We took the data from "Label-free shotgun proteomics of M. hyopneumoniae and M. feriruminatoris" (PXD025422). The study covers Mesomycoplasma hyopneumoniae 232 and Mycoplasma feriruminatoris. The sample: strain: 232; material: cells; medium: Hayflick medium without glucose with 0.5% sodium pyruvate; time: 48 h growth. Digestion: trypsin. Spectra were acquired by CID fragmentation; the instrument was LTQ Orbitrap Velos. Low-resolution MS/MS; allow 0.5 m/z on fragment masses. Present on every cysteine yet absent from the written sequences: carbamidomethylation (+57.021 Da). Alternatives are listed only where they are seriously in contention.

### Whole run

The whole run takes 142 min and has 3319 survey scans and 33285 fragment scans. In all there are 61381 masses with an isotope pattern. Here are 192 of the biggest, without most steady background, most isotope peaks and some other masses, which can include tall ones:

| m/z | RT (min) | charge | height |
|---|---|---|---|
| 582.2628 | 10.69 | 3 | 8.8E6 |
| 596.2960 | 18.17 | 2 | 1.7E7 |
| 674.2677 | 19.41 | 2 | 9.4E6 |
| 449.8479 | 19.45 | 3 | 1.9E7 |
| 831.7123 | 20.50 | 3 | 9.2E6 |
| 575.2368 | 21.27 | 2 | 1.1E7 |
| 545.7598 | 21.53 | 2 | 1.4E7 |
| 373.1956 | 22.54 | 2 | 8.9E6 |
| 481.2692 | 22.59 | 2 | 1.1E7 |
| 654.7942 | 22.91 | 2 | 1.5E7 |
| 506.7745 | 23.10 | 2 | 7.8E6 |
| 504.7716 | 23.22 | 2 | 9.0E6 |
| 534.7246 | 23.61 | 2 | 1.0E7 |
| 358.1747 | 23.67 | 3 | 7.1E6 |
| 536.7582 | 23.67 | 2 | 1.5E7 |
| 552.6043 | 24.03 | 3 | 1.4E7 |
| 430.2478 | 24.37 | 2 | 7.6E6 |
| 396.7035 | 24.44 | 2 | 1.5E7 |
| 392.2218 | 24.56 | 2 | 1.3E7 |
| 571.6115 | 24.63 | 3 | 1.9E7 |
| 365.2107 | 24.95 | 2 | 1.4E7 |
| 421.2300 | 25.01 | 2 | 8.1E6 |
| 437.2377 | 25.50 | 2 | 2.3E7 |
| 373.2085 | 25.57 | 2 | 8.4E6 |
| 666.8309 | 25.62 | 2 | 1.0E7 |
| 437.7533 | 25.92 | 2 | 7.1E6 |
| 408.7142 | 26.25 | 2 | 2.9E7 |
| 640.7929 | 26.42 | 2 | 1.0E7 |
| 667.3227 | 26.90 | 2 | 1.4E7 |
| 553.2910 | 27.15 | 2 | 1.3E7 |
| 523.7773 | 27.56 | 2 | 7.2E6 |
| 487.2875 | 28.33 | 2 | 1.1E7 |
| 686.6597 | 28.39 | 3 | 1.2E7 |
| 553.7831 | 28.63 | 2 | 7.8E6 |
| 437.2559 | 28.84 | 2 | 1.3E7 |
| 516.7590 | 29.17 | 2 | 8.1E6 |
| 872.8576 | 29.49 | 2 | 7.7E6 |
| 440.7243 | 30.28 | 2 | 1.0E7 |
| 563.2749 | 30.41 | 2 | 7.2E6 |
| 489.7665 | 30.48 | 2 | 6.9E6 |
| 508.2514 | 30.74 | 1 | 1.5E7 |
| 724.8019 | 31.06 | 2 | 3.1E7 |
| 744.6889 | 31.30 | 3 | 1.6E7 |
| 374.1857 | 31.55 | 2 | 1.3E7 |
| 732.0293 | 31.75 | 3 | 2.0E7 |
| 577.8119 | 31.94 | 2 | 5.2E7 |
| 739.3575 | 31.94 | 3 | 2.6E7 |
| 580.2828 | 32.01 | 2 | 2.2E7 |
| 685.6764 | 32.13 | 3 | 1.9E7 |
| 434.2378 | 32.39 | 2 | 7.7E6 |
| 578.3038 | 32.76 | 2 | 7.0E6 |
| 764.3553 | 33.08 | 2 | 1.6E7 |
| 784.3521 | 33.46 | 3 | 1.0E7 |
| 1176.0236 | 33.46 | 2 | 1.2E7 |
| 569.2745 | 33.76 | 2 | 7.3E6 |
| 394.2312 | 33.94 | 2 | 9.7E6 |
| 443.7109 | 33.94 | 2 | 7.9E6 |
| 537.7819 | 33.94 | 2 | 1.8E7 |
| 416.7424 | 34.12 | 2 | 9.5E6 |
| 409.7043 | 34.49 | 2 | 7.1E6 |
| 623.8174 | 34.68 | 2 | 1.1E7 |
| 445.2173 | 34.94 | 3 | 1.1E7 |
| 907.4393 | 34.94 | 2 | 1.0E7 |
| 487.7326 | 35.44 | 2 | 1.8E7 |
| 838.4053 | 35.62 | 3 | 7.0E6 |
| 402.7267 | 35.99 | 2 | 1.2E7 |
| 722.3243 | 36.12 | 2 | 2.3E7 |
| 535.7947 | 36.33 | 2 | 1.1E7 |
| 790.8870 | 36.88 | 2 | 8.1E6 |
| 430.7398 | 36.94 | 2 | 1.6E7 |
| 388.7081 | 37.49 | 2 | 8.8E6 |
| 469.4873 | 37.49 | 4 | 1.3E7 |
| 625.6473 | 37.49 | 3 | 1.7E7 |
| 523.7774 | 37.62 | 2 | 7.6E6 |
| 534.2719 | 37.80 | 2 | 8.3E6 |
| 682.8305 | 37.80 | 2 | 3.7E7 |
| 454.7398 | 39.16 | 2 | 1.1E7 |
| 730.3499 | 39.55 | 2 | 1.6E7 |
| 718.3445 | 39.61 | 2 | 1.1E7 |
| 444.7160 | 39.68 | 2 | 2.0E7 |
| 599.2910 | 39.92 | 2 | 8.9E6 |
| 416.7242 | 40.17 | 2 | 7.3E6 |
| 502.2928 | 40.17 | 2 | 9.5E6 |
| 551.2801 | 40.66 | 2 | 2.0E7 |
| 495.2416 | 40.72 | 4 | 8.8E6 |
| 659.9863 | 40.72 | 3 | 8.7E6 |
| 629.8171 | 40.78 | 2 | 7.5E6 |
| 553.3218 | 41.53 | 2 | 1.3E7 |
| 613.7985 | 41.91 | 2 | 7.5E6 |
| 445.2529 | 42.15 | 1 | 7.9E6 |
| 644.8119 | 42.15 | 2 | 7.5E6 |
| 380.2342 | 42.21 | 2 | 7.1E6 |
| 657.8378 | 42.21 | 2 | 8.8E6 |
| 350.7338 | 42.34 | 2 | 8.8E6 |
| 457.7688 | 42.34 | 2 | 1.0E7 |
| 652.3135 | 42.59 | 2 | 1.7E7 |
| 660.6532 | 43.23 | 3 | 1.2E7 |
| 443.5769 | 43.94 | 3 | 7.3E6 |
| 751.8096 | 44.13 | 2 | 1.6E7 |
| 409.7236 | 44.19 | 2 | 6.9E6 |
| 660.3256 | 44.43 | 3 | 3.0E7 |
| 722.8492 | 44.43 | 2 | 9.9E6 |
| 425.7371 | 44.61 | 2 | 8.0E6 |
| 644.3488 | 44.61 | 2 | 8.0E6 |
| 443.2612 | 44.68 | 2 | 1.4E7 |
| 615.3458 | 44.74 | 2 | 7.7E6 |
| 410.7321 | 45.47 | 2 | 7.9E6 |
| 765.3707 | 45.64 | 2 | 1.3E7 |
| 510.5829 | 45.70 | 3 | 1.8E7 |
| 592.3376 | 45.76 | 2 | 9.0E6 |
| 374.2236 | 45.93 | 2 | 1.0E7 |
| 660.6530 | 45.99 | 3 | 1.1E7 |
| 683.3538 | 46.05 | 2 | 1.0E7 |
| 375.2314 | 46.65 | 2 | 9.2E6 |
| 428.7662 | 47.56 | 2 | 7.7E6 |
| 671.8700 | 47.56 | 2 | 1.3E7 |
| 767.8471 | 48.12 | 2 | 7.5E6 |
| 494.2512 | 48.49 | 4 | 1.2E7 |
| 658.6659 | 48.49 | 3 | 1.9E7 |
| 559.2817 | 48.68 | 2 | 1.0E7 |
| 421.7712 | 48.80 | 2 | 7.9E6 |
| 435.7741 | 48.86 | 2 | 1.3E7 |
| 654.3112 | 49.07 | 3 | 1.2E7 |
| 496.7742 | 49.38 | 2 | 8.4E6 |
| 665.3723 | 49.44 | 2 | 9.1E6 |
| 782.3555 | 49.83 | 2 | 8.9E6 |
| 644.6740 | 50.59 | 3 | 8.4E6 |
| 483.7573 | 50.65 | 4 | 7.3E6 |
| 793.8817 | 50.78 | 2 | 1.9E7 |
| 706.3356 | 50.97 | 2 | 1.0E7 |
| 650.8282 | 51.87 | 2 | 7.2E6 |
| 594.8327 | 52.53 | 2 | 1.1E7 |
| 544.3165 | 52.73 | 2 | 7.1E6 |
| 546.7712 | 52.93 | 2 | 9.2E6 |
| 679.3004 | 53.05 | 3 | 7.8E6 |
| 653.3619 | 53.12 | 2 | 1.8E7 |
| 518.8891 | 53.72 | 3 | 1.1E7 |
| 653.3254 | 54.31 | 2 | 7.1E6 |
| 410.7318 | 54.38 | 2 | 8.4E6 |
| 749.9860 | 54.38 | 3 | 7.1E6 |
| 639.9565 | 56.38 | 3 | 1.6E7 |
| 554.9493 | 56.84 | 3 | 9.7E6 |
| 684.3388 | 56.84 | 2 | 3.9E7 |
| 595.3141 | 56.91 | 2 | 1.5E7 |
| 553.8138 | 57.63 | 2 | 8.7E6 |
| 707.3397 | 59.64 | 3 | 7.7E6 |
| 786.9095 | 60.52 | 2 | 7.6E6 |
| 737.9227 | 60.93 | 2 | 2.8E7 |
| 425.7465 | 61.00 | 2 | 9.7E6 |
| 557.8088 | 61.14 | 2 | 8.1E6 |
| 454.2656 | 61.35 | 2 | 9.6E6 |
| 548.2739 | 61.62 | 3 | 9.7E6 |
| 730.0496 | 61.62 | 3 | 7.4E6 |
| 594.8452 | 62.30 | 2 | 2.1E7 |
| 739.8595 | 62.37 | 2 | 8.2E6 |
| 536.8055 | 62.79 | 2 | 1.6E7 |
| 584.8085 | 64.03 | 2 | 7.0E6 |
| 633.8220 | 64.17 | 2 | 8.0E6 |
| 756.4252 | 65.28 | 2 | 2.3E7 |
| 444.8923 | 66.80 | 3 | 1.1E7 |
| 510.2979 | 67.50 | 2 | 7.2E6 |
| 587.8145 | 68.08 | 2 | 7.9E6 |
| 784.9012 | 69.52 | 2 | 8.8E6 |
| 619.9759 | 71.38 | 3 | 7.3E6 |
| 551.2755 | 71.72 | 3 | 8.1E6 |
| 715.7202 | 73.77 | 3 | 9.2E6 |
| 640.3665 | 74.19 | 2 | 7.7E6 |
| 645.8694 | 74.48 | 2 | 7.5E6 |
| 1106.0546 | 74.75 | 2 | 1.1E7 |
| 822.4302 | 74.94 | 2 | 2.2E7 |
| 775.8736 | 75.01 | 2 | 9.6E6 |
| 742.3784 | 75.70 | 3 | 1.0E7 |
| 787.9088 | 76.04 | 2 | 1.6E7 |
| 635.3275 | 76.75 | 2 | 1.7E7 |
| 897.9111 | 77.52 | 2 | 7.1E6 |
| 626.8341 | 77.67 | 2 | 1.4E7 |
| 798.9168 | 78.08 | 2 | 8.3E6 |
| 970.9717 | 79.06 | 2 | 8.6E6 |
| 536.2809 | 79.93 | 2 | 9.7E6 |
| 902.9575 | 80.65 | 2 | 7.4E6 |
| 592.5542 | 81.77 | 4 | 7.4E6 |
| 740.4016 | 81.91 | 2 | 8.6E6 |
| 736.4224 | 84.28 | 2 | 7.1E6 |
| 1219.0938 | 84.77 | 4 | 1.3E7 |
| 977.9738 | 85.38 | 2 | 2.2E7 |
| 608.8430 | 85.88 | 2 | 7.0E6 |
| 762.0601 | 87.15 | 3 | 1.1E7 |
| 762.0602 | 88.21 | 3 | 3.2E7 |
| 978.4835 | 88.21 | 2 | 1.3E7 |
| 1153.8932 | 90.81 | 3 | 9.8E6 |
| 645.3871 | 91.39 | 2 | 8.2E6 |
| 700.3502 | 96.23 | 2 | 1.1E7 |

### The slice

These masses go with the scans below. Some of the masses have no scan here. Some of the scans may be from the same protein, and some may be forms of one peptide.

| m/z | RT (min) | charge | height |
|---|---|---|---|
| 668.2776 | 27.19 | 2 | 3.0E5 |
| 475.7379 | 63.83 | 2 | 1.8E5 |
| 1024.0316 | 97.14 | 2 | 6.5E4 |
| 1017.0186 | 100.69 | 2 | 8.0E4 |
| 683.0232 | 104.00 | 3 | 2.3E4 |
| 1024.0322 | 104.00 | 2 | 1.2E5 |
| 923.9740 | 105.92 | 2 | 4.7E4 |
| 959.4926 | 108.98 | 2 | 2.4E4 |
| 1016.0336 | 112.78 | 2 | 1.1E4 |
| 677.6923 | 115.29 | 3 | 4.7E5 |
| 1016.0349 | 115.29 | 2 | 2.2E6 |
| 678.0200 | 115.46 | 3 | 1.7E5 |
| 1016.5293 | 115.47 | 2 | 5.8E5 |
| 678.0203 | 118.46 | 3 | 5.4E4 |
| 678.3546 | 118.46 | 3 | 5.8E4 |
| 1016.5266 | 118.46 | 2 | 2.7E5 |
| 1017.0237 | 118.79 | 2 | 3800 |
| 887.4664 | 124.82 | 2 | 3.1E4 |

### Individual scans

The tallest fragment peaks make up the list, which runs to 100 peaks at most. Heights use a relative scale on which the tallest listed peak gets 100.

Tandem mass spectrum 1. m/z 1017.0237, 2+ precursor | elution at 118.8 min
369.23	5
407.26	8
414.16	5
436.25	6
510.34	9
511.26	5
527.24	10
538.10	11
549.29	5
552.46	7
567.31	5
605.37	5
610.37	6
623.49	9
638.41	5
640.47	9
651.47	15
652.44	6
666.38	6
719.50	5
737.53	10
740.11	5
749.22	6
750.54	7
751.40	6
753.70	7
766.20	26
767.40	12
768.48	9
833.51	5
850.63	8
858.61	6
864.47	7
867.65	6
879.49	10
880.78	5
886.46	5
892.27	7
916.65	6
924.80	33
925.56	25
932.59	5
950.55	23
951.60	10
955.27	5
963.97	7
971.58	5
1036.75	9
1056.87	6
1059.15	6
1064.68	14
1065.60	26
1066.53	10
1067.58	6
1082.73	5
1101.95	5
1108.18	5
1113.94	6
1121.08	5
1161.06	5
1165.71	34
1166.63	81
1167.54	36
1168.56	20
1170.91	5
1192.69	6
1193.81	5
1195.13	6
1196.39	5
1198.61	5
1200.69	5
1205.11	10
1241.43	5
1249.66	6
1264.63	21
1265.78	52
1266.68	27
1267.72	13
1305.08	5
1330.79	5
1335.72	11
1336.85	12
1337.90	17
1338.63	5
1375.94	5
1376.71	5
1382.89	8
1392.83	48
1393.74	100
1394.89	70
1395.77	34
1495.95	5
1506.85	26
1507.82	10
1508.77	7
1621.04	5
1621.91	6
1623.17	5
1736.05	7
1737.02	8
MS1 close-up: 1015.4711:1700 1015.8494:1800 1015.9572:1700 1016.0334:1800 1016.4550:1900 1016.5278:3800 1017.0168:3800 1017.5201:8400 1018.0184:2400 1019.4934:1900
Putative peptide: IALN(+0.98)NIGAVTN(+0.98)ALDLMMEK
Match confidence: toss-up
Other possibilities: IALNN(+0.98)IGAVTN(+0.98)ALDLMMEK, toss-up
Too few site-determining ions to place the modification firmly.
Source protein: Pyruvate dehydrogenase (Lipoamide) e1-beta chain (pdhB, Q601D8, Mesomycoplasma hyopneumoniae)
Peak annotations for the first candidate:
- y3, 407.26
- b5-17, 510.34
- b5, 527.24
- y4, 538.10
- b6-17, 623.49
- b6, 640.47
- y5, 651.47
- y5 M+1, 652.44
- b8-18, 750.54
- y6, 766.20
- y6 M+1, 767.40
- b9-17, 850.63
- b9, 867.65
- y7, 879.49
- y17^2, 924.80
- y8-18, 932.59
- y8, 950.55
- y9, 1065.60
- y9 M+1, 1066.53
- y10, 1166.63
- y10 M+1, 1167.54
- b13-18, 1249.66
- y11, 1265.78
- y11 M+1, 1266.68
- y12, 1336.85
- b14, 1382.89
- y13, 1393.74
- y13 M+1, 1394.89
- b15, 1495.95
- y14, 1506.85
- y14 M+1, 1507.82
- y15, 1621.04
- y15 M+1, 1621.91
- y16, 1736.05
- y16 M+1, 1737.02

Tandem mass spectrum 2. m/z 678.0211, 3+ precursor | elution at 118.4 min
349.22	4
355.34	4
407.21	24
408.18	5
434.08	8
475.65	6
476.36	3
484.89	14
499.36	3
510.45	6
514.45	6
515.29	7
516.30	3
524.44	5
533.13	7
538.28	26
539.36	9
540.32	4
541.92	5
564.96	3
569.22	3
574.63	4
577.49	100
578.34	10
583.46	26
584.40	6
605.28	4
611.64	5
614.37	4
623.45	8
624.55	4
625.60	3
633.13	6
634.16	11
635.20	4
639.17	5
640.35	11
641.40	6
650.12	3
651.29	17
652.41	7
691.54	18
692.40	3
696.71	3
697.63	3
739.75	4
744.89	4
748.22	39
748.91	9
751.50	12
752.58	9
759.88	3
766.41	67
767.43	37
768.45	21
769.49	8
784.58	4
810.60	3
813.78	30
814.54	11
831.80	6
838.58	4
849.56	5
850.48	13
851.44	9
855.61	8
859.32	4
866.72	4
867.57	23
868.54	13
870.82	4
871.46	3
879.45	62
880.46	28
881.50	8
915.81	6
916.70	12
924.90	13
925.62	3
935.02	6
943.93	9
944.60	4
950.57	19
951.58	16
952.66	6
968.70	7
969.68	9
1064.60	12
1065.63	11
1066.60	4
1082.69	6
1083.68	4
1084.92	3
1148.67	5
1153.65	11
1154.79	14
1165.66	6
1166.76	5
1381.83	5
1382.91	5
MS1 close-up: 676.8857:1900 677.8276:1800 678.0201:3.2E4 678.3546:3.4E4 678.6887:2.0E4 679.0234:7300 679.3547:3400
Putative peptide: IALN(+0.98)NIGAVTNALDLMMEK
Match confidence: likely
Other possibilities: IALNN(+0.98)IGAVTNALDLMMEK, long shot
Too few site-determining ions to place the modification firmly.
Source protein: Pyruvate dehydrogenase (Lipoamide) e1-beta chain (pdhB, Q601D8, Mesomycoplasma hyopneumoniae)
Peak annotations for the first candidate:
- y3, 407.21
- y3 M+1, 408.18
- b10^2, 484.89
- y4, 538.28
- y4 M+1, 539.36
- b11^2, 541.92
- b12^2, 577.49
- y10^2, 583.46
- b13^2, 634.16
- b6, 640.35
- y5, 651.29
- y5 M+1, 652.41
- b14^2, 691.54
- b15^2, 748.22
- b8-17, 751.50
- y6, 766.41
- y6 M+1, 767.43
- y15^2, 810.60
- b16^2, 813.78
- b9-18, 849.56
- b9-17, 850.48
- b9-17 M+1, 851.44
- b9, 867.57
- b9 M+1, 868.54
- y7, 879.45
- y7 M+1, 880.46
- y17^2, 924.90
- b18^2, 943.93
- y8 or b10-18, 950.57
- b10, 968.70
- y9 or b11-18, 1064.60
- b11, 1082.69
- b11 M+1, 1083.68
- b12, 1153.65
- y10, 1165.66
- y10 M+1, 1166.76
- b14, 1381.83
- b14 M+1, 1382.91

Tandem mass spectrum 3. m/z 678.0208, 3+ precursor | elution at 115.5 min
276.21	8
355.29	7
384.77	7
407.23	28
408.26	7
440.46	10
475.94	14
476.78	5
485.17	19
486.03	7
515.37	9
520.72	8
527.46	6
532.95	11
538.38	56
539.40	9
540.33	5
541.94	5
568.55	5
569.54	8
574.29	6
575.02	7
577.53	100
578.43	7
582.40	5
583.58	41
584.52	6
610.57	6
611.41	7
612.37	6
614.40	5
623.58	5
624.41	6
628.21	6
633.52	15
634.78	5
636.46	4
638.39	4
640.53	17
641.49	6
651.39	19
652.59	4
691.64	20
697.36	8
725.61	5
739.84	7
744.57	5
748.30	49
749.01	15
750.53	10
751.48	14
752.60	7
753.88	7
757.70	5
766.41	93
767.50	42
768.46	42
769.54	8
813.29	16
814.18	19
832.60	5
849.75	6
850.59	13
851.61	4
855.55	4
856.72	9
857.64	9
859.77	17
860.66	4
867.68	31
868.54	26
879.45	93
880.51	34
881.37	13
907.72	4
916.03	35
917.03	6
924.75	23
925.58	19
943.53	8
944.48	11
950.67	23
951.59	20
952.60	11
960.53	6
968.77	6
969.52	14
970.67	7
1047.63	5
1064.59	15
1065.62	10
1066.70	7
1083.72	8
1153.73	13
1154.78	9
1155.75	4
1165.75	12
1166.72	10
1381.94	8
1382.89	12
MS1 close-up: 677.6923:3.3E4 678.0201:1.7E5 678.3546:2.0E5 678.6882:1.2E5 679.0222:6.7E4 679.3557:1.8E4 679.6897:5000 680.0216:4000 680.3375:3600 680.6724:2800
Putative peptide: IALN(+0.98)NIGAVTNALDLMMEK
Match confidence: toss-up
Other possibilities: IALNN(+0.98)IGAVTNALDLMMEK, long shot
Too few site-determining ions to place the modification firmly.
Source protein: Pyruvate dehydrogenase (Lipoamide) e1-beta chain (pdhB, Q601D8, Mesomycoplasma hyopneumoniae)
Peak annotations for the first candidate:
- y2, 276.21
- y3, 407.23
- y3 M+1, 408.26
- y7^2, 440.46
- y8^2 or b10-18^2, 475.94
- b10^2, 485.17
- b5, 527.46
- y9^2 or b11-18^2, 532.95
- y4, 538.38
- y4 M+1, 539.40
- b11^2, 541.94
- b12^2, 577.53
- y10^2, 583.58
- b6, 640.53
- b6 M+1, 641.49
- y5, 651.39
- b14^2, 691.64
- b15^2, 748.30
- b8-18, 750.53
- b8-17, 751.48
- b8-17 M+1, 752.60
- y6, 766.41
- y6 M+1, 767.50
- b9 or y16^2, 867.68
- y7, 879.45
- y7 M+1, 880.51
- y17^2, 924.75
- b18^2, 943.53
- y8 or b10-18, 950.67
- y9, 1064.59
- y9 M+1, 1065.62
- b12, 1153.73
- b12 M+1, 1154.78
- y10, 1165.75
- y10 M+1, 1166.72
- b14, 1381.94

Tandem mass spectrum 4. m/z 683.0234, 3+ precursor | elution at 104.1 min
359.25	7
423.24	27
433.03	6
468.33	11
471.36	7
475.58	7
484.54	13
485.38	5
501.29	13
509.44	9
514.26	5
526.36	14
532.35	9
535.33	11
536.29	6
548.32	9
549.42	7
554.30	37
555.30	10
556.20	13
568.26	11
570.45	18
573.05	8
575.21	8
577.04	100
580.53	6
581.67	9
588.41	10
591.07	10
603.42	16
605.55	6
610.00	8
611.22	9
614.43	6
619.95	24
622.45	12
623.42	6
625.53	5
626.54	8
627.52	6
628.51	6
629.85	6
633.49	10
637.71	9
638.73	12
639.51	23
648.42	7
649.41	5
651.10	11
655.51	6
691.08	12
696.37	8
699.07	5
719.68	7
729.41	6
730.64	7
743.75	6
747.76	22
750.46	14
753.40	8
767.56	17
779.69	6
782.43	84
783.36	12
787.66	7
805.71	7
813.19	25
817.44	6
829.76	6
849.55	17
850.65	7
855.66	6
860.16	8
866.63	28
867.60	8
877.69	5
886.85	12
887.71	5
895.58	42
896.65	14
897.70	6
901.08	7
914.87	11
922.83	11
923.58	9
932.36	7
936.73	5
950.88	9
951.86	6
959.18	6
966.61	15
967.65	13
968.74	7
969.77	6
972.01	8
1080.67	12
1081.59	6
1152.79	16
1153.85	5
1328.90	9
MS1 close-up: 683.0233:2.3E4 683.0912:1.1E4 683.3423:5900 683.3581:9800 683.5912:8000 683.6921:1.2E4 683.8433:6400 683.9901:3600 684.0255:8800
Putative peptide: IALNNIGAVTNALDLMM(+15.99)EK
Match confidence: very likely
Source protein: Pyruvate dehydrogenase (Lipoamide) e1-beta chain (pdhB, Q601D8, Mesomycoplasma hyopneumoniae)
Peak annotations:
- y3, 423.24
- b10^2, 484.54
- b5, 526.36
- y4, 554.30
- y4 M+1, 555.30
- b12^2, 577.04
- b6-17, 622.45
- b6-17 M+1, 623.42
- b13^2, 633.49
- b6, 639.51
- b14^2, 691.08
- b15^2, 747.76
- b8, 767.56
- y6, 782.43
- y6 M+1, 783.36
- b16^2, 813.19
- b9, 866.63
- b9 M+1, 867.60
- b17^2, 886.85
- y7, 895.58
- y7 M+1, 896.65
- y8, 966.61
- y9, 1080.67
- b12, 1152.79
- b12 M+1, 1153.85

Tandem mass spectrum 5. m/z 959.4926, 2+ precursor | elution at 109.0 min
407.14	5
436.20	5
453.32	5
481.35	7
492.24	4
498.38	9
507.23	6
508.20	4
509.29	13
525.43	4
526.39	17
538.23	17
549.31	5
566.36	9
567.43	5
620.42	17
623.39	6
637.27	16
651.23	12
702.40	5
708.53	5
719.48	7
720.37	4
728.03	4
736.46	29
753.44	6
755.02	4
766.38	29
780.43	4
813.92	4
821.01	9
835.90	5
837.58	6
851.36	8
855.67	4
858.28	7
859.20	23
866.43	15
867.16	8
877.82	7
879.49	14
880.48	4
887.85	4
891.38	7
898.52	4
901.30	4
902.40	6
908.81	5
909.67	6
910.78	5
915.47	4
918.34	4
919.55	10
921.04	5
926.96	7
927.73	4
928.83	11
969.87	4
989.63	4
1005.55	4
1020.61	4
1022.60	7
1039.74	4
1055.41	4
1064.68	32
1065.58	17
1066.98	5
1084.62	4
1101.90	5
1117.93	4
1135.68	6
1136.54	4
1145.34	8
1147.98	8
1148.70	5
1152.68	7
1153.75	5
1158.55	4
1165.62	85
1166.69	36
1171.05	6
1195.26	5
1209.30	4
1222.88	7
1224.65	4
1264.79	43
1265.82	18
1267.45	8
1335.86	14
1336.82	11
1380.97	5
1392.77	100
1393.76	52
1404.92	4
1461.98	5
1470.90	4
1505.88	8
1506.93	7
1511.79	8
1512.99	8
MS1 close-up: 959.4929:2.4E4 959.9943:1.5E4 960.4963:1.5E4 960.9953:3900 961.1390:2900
Putative peptide: ALNNIGAVTNALDLMMEK
Match confidence: near certain
Source protein: Pyruvate dehydrogenase (Lipoamide) e1-beta chain (pdhB, Q601D8, Mesomycoplasma hyopneumoniae)
Peak annotations:
- y3, 407.14
- a5, 498.38
- b5-17, 509.29
- b5, 526.39
- y4, 538.23
- b6-17, 566.36
- b7-17, 637.27
- y5, 651.23
- b8-17, 736.46
- y6, 766.38
- b9-17, 837.58
- y7, 879.49
- y7 M+1, 880.48
- b11-17, 1022.60
- b11, 1039.74
- y9, 1064.68
- y9 M+1, 1065.58
- b12-17, 1135.68
- b12-17 M+1, 1136.54
- y10-17, 1148.70
- b12, 1152.68
- b12 M+1, 1153.75
- y10, 1165.62
- y10 M+1, 1166.69
- y11, 1264.79
- y11 M+1, 1265.82
- y12, 1335.86
- y12 M+1, 1336.82
- b14, 1380.97
- y13, 1392.77
- y13 M+1, 1393.76
- y14, 1505.88
- y14 M+1, 1506.93
- b15, 1511.79
- b15 M+1, 1512.99

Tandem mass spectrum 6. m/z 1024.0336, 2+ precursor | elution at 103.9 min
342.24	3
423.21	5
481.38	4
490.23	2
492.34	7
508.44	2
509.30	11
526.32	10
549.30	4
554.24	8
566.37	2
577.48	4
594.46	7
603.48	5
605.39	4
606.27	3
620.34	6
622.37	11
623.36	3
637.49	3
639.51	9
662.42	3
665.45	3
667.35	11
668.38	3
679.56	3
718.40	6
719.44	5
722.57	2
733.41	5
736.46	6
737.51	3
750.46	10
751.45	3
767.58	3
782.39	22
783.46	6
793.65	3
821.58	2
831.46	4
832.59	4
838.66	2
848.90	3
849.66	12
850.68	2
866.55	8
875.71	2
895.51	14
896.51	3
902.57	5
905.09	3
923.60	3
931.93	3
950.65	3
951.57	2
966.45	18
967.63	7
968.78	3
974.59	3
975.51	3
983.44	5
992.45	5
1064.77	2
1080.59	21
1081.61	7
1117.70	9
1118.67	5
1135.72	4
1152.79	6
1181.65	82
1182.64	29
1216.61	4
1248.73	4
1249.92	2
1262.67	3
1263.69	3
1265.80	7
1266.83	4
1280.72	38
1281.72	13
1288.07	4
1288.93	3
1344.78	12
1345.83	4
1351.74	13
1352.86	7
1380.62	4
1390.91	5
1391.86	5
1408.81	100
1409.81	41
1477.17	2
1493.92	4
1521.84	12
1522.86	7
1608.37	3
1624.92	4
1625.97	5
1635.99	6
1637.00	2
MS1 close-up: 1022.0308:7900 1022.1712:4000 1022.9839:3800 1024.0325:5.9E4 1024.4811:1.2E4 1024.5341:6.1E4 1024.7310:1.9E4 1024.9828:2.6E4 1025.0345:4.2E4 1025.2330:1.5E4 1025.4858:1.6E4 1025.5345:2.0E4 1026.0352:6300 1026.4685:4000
Same neutral mass as scan 4, in a different charge state and at about the same time. Recurring here: scan 4's b9, b12, y3, y4, y6, y7, y8 and y9.
Putative peptide: IALNNIGAVTNALDLMM(+15.99)EK
Match confidence: very likely
Source protein: Pyruvate dehydrogenase (Lipoamide) e1-beta chain (pdhB, Q601D8, Mesomycoplasma hyopneumoniae)
Peak annotations:
- y3, 423.21
- b5-18, 508.44
- b5-17, 509.30
- b5, 526.32
- y4, 554.24
- b6-17, 622.37
- b6-17 M+1, 623.36
- b6, 639.51
- y5, 667.35
- y5 M+1, 668.38
- b7-17, 679.56
- b8-17, 750.46
- b8-17 M+1, 751.45
- b8, 767.58
- y6, 782.39
- y6 M+1, 783.46
- b9-17, 849.66
- b9-17 M+1, 850.68
- b9, 866.55
- y7, 895.51
- y7 M+1, 896.51
- b10-17, 950.65
- y8, 966.45
- y9, 1080.59
- b12-17, 1135.72
- b12, 1152.79
- y10, 1181.65
- y10 M+1, 1182.64
- b13-17, 1248.73
- b13-17 M+1, 1249.92
- y11-18, 1262.67
- y11-17, 1263.69
- b13, 1265.80
- b13 M+1, 1266.83
- y11, 1280.72
- y11 M+1, 1281.72
- y12, 1351.74
- y13, 1408.81
- y13 M+1, 1409.81
- b15, 1493.92
- y14, 1521.84
- y14 M+1, 1522.86
- b16, 1624.92
- b16 M+1, 1625.97

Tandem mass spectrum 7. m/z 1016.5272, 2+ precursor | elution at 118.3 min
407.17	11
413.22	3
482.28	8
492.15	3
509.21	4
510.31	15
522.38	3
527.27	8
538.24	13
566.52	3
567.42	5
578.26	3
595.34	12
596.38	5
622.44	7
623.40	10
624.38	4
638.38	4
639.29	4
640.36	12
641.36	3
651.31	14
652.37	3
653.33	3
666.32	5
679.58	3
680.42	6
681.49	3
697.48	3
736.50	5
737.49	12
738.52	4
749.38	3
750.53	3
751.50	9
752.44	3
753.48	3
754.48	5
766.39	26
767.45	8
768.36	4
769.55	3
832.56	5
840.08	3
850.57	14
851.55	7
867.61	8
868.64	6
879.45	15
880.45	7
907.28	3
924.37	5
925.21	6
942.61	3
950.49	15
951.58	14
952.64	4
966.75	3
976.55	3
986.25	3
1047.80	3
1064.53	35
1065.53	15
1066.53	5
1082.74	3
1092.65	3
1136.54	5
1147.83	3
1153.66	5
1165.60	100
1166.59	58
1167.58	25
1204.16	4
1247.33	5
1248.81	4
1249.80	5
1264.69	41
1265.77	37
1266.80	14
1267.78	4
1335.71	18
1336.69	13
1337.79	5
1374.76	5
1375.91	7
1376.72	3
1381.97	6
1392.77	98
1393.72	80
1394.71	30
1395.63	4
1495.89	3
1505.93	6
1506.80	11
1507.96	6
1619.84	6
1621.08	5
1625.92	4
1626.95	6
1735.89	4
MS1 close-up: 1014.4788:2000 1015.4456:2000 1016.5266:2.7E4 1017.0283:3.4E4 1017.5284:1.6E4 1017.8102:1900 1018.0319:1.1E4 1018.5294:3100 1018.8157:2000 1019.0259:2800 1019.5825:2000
Against scan 5, the neutral mass is about 114.07 Da heavier. Shared peaks include that scan's y6, y7, y9, y10, y11, y12, y13 and y14. Moved by the same mass: that scan's b5 to 640.36 (b6 here), b11 to 1153.66 (b12 here), b15 to 1625.92 (b16 here).
Putative peptide: IALN(+0.98)NIGAVTNALDLMMEK
Match confidence: very likely
Other possibilities: IALNN(+0.98)IGAVTNALDLMMEK, long shot
Too few site-determining ions to place the modification firmly.
Source protein: Pyruvate dehydrogenase (Lipoamide) e1-beta chain (pdhB, Q601D8, Mesomycoplasma hyopneumoniae)
Peak annotations for the first candidate:
- y3, 407.17
- b4, 413.22
- b5-18, 509.21
- b5-17, 510.31
- b5, 527.27
- y4, 538.24
- b6-18, 622.44
- b6-17, 623.40
- b6-17 M+1, 624.38
- b6, 640.36
- b6 M+1, 641.36
- y5, 651.31
- y5 M+1, 652.37
- b7-17, 680.42
- b7-17 M+1, 681.49
- b7, 697.48
- y6-17, 749.38
- b8-17, 751.50
- b8-17 M+1, 752.44
- y6, 766.39
- y6 M+1, 767.45
- b9-17, 850.57
- b9-17 M+1, 851.55
- b9, 867.61
- y7, 879.45
- y7 M+1, 880.45
- y8, 950.49
- y9, 1064.53
- y9 M+1, 1065.53
- b11, 1082.74
- b12-17, 1136.54
- b12, 1153.66
- y10, 1165.60
- y10 M+1, 1166.59
- b13-18, 1248.81
- b13-17, 1249.80
- y11, 1264.69
- y11 M+1, 1265.77
- y12, 1335.71
- y12 M+1, 1336.69
- y13-18, 1374.76
- y13, 1392.77
- y13 M+1, 1393.72
- y14, 1505.93
- y15, 1619.84
- b16, 1625.92

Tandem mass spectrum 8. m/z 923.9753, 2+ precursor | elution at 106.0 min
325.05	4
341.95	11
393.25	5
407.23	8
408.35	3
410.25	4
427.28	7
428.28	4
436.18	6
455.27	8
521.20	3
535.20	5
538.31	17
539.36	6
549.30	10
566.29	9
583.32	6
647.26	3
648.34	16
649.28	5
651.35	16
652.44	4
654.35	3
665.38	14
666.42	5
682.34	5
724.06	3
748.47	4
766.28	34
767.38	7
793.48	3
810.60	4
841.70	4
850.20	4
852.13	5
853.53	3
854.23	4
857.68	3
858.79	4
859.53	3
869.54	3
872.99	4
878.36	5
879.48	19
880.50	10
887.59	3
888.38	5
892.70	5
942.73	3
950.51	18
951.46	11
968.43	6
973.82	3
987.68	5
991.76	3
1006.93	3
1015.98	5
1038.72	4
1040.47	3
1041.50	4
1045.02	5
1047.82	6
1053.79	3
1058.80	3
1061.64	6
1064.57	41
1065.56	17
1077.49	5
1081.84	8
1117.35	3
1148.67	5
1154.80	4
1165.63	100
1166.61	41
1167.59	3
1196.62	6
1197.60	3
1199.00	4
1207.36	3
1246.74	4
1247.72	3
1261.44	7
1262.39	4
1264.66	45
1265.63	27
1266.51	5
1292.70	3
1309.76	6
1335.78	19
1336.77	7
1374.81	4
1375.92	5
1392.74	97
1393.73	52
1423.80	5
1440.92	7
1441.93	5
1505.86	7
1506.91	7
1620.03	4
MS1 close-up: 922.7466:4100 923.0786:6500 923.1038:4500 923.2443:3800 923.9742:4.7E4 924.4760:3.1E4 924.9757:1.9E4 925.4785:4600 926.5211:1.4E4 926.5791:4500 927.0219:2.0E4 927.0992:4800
Relative to scan 5, the neutral mass is about 71.03 Da lighter. The peaks in common include that scan's y6, y7, y9, y10, y11, y12, y13 and y14. Shifted by that mass: that scan's b5 to 455.27 (b4 here), b12 to 1081.84 (b11 here), b14 to 1309.76 (b13 here), b15 to 1440.92 (b14 here).
Putative peptide: LNNIGAVTNALDLMMEK
Match confidence: near certain
Source protein: Pyruvate dehydrogenase (Lipoamide) e1-beta chain (pdhB, Q601D8, Mesomycoplasma hyopneumoniae)
Peak annotations:
- y3, 407.23
- a4, 427.28
- b4, 455.27
- y4, 538.31
- y4 M+1, 539.36
- b6-17, 566.29
- b6, 583.32
- y5, 651.35
- y5 M+1, 652.44
- a7, 654.35
- b7-17, 665.38
- b7-17 M+1, 666.42
- b7, 682.34
- y6-18, 748.47
- y6, 766.28
- y6 M+1, 767.38
- a9, 869.54
- y7, 879.48
- y8, 950.51
- y8 M+1, 951.46
- y9, 1064.57
- y9 M+1, 1065.56
- b11, 1081.84
- y10-17, 1148.67
- y10, 1165.63
- y10 M+1, 1166.61
- b12, 1196.62
- b12 M+1, 1197.60
- y11-18, 1246.74
- y11, 1264.66
- y11 M+1, 1265.63
- b13-17, 1292.70
- b13, 1309.76
- y12, 1335.78
- y12 M+1, 1336.77
- y13-18, 1374.81
- y13-18 M+1, 1375.92
- y13, 1392.74
- y13 M+1, 1393.73
- b14-17, 1423.80
- b14, 1440.92
- b14 M+1, 1441.93
- y14, 1505.86
- y14 M+1, 1506.91

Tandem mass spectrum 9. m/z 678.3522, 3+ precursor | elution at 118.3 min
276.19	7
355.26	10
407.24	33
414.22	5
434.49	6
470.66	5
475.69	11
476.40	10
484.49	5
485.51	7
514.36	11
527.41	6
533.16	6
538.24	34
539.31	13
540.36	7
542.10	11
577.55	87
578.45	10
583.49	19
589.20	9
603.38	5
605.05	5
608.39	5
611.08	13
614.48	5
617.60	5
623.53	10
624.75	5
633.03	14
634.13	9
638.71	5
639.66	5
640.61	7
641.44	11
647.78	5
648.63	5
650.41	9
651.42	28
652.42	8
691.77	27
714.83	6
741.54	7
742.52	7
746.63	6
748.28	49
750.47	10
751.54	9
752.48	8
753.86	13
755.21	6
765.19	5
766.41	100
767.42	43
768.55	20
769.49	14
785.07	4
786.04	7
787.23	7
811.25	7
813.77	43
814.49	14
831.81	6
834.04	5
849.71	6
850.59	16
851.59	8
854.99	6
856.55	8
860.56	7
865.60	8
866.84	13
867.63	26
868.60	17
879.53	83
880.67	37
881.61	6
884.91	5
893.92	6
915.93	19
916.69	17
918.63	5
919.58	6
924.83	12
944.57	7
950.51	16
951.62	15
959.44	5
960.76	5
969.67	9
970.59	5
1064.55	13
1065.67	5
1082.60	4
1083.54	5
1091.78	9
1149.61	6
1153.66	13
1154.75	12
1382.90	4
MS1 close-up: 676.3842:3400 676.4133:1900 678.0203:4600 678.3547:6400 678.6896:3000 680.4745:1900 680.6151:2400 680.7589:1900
Putative peptide: IALN(+0.98)N(+0.98)IGAVTNALDLMMEK
Match confidence: long shot
Other possibilities: IALNN(+0.98)IGAVTN(+0.98)ALDLMMEK, long shot; IALN(+0.98)NIGAVTN(+0.98)ALDLMMEK, long shot
Too few site-determining ions to place the modification firmly.
Source protein: Pyruvate dehydrogenase (Lipoamide) e1-beta chain (pdhB, Q601D8, Mesomycoplasma hyopneumoniae), if the peptide is right
Peak annotations for the first candidate:
- y2, 276.19
- y3, 407.24
- b10^2, 485.51
- y4, 538.24
- y4 M+1, 539.31
- b12^2, 577.55
- y10^2, 583.49
- y11^2, 633.03
- b6, 641.44
- y5, 651.42
- y5 M+1, 652.42
- b15^2, 748.28
- y14^2, 753.86
- y6, 766.41
- y6 M+1, 767.42
- b16^2, 813.77
- y7, 879.53
- y7 M+1, 880.67
- y17^2, 924.83
- y8, 950.51
- y18^2, 960.76
- b10, 969.67
- b10 M+1, 970.59
- y9, 1064.55
- b11, 1083.54
- b14, 1382.90

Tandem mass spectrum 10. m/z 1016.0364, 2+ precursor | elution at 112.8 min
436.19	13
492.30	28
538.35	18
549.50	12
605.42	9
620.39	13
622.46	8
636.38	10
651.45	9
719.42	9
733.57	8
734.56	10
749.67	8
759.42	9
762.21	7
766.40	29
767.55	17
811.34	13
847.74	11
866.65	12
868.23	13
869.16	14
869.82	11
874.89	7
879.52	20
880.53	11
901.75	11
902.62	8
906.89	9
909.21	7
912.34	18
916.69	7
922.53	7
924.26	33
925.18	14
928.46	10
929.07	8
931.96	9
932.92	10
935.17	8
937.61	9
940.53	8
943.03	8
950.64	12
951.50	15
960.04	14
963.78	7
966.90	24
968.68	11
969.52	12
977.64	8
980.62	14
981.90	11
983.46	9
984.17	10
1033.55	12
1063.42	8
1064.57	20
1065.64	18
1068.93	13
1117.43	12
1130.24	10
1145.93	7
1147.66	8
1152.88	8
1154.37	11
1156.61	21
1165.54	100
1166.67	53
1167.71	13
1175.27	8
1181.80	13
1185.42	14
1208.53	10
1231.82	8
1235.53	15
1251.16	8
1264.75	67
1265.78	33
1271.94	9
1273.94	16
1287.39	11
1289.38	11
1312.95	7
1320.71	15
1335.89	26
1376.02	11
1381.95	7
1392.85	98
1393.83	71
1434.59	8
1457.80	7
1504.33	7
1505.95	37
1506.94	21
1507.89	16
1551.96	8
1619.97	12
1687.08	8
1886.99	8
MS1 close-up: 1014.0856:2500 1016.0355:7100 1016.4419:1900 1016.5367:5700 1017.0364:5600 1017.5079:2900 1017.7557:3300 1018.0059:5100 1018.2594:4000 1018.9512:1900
Relative to scan 7, this peptide measures about 0.98 Da lighter. Shared peaks include that scan's y7, y9, y10, y11, y12, y13, y14 and y15.
Putative peptide: IALNNIGAVTNALDLMMEK
Match confidence: near certain
Source protein: Pyruvate dehydrogenase (Lipoamide) e1-beta chain (pdhB, Q601D8, Mesomycoplasma hyopneumoniae)
Peak annotations:
- y4, 538.35
- b6-17, 622.46
- y5, 651.45
- y6, 766.40
- b8, 767.55
- b9, 866.65
- y7, 879.52
- y7 M+1, 880.53
- y17^2, 924.26
- y8 or b10-17, 950.64
- y9, 1064.57
- y10-18, 1147.66
- b12, 1152.88
- y10, 1165.54
- y10 M+1, 1166.67
- y11, 1264.75
- y12, 1335.89
- y13, 1392.85
- y13 M+1, 1393.83
- y14, 1505.95
- y14 M+1, 1506.94
- y15, 1619.97

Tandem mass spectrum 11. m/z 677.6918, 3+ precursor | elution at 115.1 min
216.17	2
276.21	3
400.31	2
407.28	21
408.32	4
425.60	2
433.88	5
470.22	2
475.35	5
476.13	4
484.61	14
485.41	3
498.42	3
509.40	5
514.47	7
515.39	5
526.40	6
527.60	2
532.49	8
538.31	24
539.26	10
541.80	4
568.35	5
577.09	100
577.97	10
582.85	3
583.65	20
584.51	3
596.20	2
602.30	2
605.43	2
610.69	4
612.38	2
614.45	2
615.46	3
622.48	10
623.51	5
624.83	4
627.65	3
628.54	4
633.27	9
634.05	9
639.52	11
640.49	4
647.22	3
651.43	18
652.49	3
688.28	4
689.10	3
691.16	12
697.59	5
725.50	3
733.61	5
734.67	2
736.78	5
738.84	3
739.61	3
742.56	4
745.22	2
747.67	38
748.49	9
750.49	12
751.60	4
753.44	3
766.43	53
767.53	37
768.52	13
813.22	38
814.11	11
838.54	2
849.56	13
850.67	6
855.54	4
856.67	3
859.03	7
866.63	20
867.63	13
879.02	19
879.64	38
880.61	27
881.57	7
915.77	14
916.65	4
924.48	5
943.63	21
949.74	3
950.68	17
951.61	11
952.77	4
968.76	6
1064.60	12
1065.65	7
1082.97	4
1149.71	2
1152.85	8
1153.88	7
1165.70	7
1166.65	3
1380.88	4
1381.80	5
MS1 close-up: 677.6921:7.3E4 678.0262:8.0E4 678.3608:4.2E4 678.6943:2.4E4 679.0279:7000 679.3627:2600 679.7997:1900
The same neutral mass as scan 10, in a different charge state, but 2 min later. Recurring here: that scan's b9, b12, y4, y5, y6, y7, y9 and y10.
Putative peptide: IALNNIGAVTNALDLMMEK
Match confidence: near certain
Source protein: Pyruvate dehydrogenase (Lipoamide) e1-beta chain (pdhB, Q601D8, Mesomycoplasma hyopneumoniae)
Peak annotations:
- y2, 276.21
- y3, 407.28
- y3 M+1, 408.32
- b9^2, 433.88
- b10^2, 484.61
- b5-17, 509.40
- b5, 526.40
- b11-18^2, 532.49
- y4, 538.31
- y4 M+1, 539.26
- b12^2, 577.09
- y10^2, 583.65
- b6-17, 622.48
- b6-17 M+1, 623.51
- b6, 639.52
- b6 M+1, 640.49
- y5, 651.43
- y5 M+1, 652.49
- b14^2, 691.16
- b15^2, 747.67
- b8-17, 750.49
- b8-17 M+1, 751.60
- y14^2, 753.44
- y6, 766.43
- b16^2, 813.22
- b9-17, 849.56
- b9-17 M+1, 850.67
- b9, 866.63
- y7, 879.64
- y7 M+1, 880.61
- y8 or y18-18^2, 950.68
- y9, 1064.60
- y9 M+1, 1065.65
- b12, 1152.85
- b12 M+1, 1153.88
- y10, 1165.70
- y10 M+1, 1166.65
- b14, 1380.88

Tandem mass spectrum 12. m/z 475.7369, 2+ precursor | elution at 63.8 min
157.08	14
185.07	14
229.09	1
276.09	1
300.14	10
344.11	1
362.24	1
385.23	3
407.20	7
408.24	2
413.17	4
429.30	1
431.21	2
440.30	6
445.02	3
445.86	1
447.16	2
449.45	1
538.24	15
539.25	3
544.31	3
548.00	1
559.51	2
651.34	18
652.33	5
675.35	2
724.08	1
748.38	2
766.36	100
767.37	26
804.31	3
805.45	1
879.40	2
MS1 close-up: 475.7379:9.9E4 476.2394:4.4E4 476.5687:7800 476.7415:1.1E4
Relative to scan 8, the neutral mass is about 896.48 Da lighter. The peaks in common include that scan's y3, y4, y5, y6 and y7. Moved by the same mass: scan 8's b11 to 185.07 (b2 here), b12 to 300.14 (b3 here), b13 to 413.17 (b4 here), b14 to 544.31 (b5 here).
Putative peptide: ALDLMMEK
Match confidence: near certain
Source protein: Pyruvate dehydrogenase (Lipoamide) e1-beta chain (pdhB, Q601D8, Mesomycoplasma hyopneumoniae)
Peak annotations:
- a2, 157.08
- b2, 185.07
- b3, 300.14
- a4, 385.23
- y3, 407.20
- y3 M+1, 408.24
- b4, 413.17
- y7-18^2, 431.21
- y7^2, 440.30
- y4, 538.24
- y4 M+1, 539.25
- b5, 544.31
- y5, 651.34
- y5 M+1, 652.33
- b6, 675.35
- y6-18, 748.38
- y6, 766.36
- y6 M+1, 767.37
- b7, 804.31
- b7 M+1, 805.45
- y7, 879.40

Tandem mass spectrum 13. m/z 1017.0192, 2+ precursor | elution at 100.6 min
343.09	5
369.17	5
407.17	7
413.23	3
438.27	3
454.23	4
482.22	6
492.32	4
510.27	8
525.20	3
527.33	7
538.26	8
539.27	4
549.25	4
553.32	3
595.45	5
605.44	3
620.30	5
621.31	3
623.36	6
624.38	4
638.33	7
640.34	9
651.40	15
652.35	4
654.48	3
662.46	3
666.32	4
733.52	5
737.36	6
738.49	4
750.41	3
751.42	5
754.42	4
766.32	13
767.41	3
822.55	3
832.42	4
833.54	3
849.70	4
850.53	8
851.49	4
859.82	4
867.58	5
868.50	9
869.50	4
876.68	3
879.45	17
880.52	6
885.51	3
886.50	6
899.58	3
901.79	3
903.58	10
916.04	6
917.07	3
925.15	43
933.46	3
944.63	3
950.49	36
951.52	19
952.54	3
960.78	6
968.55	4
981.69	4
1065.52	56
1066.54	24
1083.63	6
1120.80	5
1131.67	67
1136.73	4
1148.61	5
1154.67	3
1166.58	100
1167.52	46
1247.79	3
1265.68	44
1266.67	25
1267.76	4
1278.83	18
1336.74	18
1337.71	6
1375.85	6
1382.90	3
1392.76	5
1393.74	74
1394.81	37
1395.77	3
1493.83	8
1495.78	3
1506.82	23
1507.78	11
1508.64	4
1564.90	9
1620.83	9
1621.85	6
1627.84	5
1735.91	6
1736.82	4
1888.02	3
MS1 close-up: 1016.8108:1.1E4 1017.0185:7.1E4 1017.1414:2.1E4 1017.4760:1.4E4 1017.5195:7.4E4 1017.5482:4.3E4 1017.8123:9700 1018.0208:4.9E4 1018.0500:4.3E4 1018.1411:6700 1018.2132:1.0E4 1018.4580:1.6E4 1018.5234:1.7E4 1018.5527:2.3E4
Relative to scan 7, this peptide measures about 0.98 Da heavier. Shared peaks include scan 7's b6, b9, y3, y4, y5, y6, y7 and y8.
Putative peptide: IALN(+0.98)NIGAVTN(+0.98)ALDLMMEK
Match confidence: very likely
Other possibilities: IALNN(+0.98)IGAVTN(+0.98)ALDLMMEK, long shot
Too few site-determining ions to place the modification firmly.
Source protein: Pyruvate dehydrogenase (Lipoamide) e1-beta chain (pdhB, Q601D8, Mesomycoplasma hyopneumoniae)
Peak annotations for the first candidate:
- y3, 407.17
- b4, 413.23
- b5-17, 510.27
- b5, 527.33
- y4, 538.26
- y4 M+1, 539.27
- b6-17, 623.36
- b6, 640.34
- y5, 651.40
- y5 M+1, 652.35
- b8-18, 750.41
- b8-17, 751.42
- y6, 766.32
- y6 M+1, 767.41
- b9-17, 850.53
- b9-17 M+1, 851.49
- b9, 867.58
- y16^2, 868.50
- y7, 879.45
- y7 M+1, 880.52
- y17^2, 925.15
- y8-17, 933.46
- y8, 950.49
- b10, 968.55
- y9, 1065.52
- b11, 1083.63
- b12-18, 1136.73
- y10-18, 1148.61
- b12, 1154.67
- y10, 1166.58
- y10 M+1, 1167.52
- y11, 1265.68
- y11 M+1, 1266.67
- b13, 1267.76
- y12, 1336.74
- y12 M+1, 1337.71
- b14, 1382.90
- y13, 1393.74
- y13 M+1, 1394.81
- b15, 1495.78
- y14, 1506.82
- y14 M+1, 1507.78
- y15, 1620.83
- y15 M+1, 1621.85
- y16, 1735.91
- y16 M+1, 1736.82

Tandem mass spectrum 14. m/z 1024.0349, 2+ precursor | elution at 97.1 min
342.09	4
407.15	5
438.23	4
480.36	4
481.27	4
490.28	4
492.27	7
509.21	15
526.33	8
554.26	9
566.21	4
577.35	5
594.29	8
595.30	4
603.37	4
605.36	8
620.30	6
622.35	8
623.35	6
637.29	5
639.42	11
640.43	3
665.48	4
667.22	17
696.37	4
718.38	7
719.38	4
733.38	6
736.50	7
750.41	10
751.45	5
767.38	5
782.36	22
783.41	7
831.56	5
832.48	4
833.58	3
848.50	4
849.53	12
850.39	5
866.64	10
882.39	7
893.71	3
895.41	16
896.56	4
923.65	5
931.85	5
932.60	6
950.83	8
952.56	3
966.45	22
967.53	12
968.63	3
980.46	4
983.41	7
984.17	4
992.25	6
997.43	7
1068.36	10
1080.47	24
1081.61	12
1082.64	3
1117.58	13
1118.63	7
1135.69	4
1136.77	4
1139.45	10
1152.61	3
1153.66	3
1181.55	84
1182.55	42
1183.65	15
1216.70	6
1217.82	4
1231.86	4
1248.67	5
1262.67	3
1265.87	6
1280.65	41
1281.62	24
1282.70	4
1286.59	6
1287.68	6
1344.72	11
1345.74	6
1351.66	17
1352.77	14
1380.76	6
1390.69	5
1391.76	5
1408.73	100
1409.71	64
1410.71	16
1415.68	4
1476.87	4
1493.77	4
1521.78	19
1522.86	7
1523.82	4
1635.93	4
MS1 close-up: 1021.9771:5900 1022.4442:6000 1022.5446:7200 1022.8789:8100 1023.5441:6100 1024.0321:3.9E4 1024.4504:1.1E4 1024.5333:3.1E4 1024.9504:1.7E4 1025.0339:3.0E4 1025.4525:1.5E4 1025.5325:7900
Same precursor as scan 6, but 7 min earlier. A modification may sit on another residue here, which would move the fragments between the two sites. The peaks in common include scan 6's y7, y8, y9, y10, y11, y12, y13 and y14.
Putative peptide: IALNNIGAVTNALDLM(+15.99)MEK
Match confidence: likely
Other possibilities: IALNNIGAVTNALDLMM(+15.99)EK, long shot
Too few site-determining ions to place the modification firmly.
Source protein: Pyruvate dehydrogenase (Lipoamide) e1-beta chain (pdhB, Q601D8, Mesomycoplasma hyopneumoniae)
Peak annotations for the first candidate:
- y3, 407.15
- b5-17, 509.21
- b5, 526.33
- y4, 554.26
- b6-17, 622.35
- b6, 639.42
- b6 M+1, 640.43
- y5, 667.22
- b7, 696.37
- b8-17, 750.41
- b8-17 M+1, 751.45
- b8, 767.38
- y6, 782.36
- y6 M+1, 783.41
- b9-18, 848.50
- b9-17, 849.53
- b9-17 M+1, 850.39
- b9 or y16-18^2, 866.64
- y7, 895.41
- y7 M+1, 896.56
- y8, 966.45
- y9, 1080.47
- b11, 1081.61
- b11 M+1, 1082.64
- b12-17, 1135.69
- b12-17 M+1, 1136.77
- b12, 1152.61
- y10, 1181.55
- y10 M+1, 1182.55
- b13-17, 1248.67
- y11-18, 1262.67
- b13, 1265.87
- y11, 1280.65
- y11 M+1, 1281.62
- y12, 1351.66
- y12 M+1, 1352.77
- b14, 1380.76
- y13-18, 1390.69
- y13, 1408.73
- y13 M+1, 1409.71
- b15-17, 1476.87
- b15, 1493.77
- y14, 1521.78
- y14 M+1, 1522.86
- y15, 1635.93

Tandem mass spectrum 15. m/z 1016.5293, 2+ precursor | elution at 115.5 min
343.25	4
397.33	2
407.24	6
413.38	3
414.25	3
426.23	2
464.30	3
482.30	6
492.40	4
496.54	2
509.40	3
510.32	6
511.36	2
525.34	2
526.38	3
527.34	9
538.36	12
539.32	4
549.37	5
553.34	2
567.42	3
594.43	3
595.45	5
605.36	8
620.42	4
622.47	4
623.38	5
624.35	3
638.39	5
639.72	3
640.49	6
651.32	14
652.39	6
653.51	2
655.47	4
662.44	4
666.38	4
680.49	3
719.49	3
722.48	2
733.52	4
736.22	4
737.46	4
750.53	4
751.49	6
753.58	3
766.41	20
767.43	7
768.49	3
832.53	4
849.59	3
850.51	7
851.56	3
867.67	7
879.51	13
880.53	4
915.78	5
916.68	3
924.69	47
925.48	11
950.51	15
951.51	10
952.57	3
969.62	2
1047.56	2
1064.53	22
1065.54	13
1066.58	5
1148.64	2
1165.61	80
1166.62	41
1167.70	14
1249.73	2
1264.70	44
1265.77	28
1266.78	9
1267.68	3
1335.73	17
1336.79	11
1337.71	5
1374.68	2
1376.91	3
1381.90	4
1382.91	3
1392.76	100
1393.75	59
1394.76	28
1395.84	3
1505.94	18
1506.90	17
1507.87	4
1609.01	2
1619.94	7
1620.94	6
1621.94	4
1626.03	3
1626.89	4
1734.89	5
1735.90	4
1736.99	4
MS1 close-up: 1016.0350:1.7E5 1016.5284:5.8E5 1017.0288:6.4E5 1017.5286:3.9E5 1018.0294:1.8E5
Same precursor as scan 7, but 3 min earlier. Recurring here: scan 7's y8, y9, y10, y11, y12, y13, y14 and y15.
Putative peptide: IALN(+0.98)NIGAVTNALDLMMEK
Match confidence: likely
Other possibilities: IALNN(+0.98)IGAVTNALDLMMEK, long shot
Too few site-determining ions to place the modification firmly.
Source protein: Pyruvate dehydrogenase (Lipoamide) e1-beta chain (pdhB, Q601D8, Mesomycoplasma hyopneumoniae)
Peak annotations for the first candidate:
- y3, 407.24
- b4, 413.38
- b5-18, 509.40
- b5-17, 510.32
- b5-17 M+1, 511.36
- b5, 527.34
- y4, 538.36
- y4 M+1, 539.32
- b6-18, 622.47
- b6-17, 623.38
- b6-17 M+1, 624.35
- b6, 640.49
- y5, 651.32
- y5 M+1, 652.39
- b7-17, 680.49
- b8-18, 750.53
- b8-17, 751.49
- y6, 766.41
- y6 M+1, 767.43
- b8, 768.49
- b9-18, 849.59
- b9-17, 850.51
- b9-17 M+1, 851.56
- b9, 867.67
- y7, 879.51
- y7 M+1, 880.53
- y17^2, 924.69
- y8, 950.51
- y8 M+1, 951.51
- y9-17, 1047.56
- y9, 1064.53
- y9 M+1, 1065.54
- y10-17, 1148.64
- y10, 1165.61
- y10 M+1, 1166.62
- b13-17, 1249.73
- y11, 1264.70
- y11 M+1, 1265.77
- b13, 1266.78
- b13 M+1, 1267.68
- y12, 1335.73
- y12 M+1, 1336.79
- y13-18, 1374.68
- b14, 1381.90
- b14 M+1, 1382.91
- y13, 1392.76
- y13 M+1, 1393.75
- y14, 1505.94
- y14 M+1, 1506.90
- y15, 1619.94
- y15 M+1, 1620.94
- b16, 1626.03
- y16, 1734.89
- y16 M+1, 1735.90

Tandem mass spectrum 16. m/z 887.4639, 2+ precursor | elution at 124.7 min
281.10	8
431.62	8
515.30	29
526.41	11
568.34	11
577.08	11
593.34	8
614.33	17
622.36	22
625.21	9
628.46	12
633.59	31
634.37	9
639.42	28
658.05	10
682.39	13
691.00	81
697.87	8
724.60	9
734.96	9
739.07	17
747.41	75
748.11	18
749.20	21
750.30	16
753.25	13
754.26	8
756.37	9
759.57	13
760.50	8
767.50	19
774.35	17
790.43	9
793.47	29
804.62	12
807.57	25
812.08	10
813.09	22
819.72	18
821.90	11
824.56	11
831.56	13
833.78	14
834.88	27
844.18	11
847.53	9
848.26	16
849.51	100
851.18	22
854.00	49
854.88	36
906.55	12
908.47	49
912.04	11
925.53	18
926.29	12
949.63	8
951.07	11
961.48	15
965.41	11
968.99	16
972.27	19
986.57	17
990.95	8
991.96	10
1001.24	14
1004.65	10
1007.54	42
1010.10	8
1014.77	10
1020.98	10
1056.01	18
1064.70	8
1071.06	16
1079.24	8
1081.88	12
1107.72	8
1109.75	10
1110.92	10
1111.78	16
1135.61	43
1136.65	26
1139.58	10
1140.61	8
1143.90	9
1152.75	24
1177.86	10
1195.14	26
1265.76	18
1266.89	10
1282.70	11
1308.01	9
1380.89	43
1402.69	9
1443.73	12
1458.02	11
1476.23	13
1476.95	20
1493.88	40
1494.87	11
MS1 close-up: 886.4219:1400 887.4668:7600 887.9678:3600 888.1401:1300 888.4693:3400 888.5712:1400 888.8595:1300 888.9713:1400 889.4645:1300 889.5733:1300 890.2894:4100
Relative to scan 11, the neutral mass is about 257.14 Da lighter. Shared peaks include scan 11's b5, b6, b12 and b14. Shifted by that mass: that scan's y4 to 281.10 (y2 here), y7 to 622.36 (y5 here), y9 to 807.57 (y7 here), y10 to 908.47 (y8 here).
Putative peptide: IALNNIGAVTNALDLMM
Match confidence: near certain
Source protein: Pyruvate dehydrogenase (Lipoamide) e1-beta chain (pdhB, Q601D8, Mesomycoplasma hyopneumoniae)
Peak annotations:
- y2, 281.10
- b5, 526.41
- y5, 622.36
- b6, 639.42
- b8, 767.50
- y7-17, 790.43
- y7, 807.57
- b9-17, 849.51
- y8, 908.47
- b10-18, 949.63
- y9, 1007.54
- y11, 1135.61
- y11 M+1, 1136.65
- b12, 1152.75
- b13, 1265.76
- b13 M+1, 1266.89
- b14, 1380.89
- b15, 1493.88
- b15 M+1, 1494.87

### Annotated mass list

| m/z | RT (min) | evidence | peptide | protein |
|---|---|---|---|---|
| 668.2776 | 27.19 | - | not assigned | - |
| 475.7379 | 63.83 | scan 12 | ALDLMMEK | pdhB |
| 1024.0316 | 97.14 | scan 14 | IALNNIGAVTNALDLM(+15.99)MEK (site uncertain) | pdhB |
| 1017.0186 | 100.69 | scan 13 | IALN(+0.98)NIGAVTN(+0.98)ALDLMMEK (site uncertain) | pdhB |
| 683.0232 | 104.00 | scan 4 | IALNNIGAVTNALDLMM(+15.99)EK | pdhB |
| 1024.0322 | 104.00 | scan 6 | IALNNIGAVTNALDLMM(+15.99)EK | pdhB |
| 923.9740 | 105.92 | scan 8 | LNNIGAVTNALDLMMEK | pdhB |
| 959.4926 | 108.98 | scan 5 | ALNNIGAVTNALDLMMEK | pdhB |
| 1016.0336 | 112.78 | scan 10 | IALNNIGAVTNALDLMMEK | pdhB |
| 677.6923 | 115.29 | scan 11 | IALNNIGAVTNALDLMMEK | pdhB |
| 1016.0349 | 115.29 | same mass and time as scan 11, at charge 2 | IALNNIGAVTNALDLMMEK | pdhB |
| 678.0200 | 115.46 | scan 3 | IALN(+0.98)NIGAVTNALDLMMEK (site uncertain) | pdhB |
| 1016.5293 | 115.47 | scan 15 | IALN(+0.98)NIGAVTNALDLMMEK (site uncertain) | pdhB |
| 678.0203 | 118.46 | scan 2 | IALN(+0.98)NIGAVTNALDLMMEK (site uncertain) | pdhB |
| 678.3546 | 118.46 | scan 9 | IALN(+0.98)N(+0.98)IGAVTNALDLMMEK (only a guess) | pdhB, if the peptide is right |
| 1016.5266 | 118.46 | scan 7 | IALN(+0.98)NIGAVTNALDLMMEK (site uncertain) | pdhB |
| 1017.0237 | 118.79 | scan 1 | IALN(+0.98)NIGAVTN(+0.98)ALDLMMEK (site uncertain) | pdhB |
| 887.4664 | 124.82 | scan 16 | IALNNIGAVTNALDLMM | pdhB |

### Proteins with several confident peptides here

- Scans 1, 2, 3, 4, 5, 6, 7, 8, 10, 11, 12, 13, 14, 15 and 16: 5 peptides of Pyruvate dehydrogenase (Lipoamide) e1-beta chain (pdhB, Q601D8, Mesomycoplasma hyopneumoniae). These scans cover residues 7-25 of its 334 residues. Scan 9 may belong here too.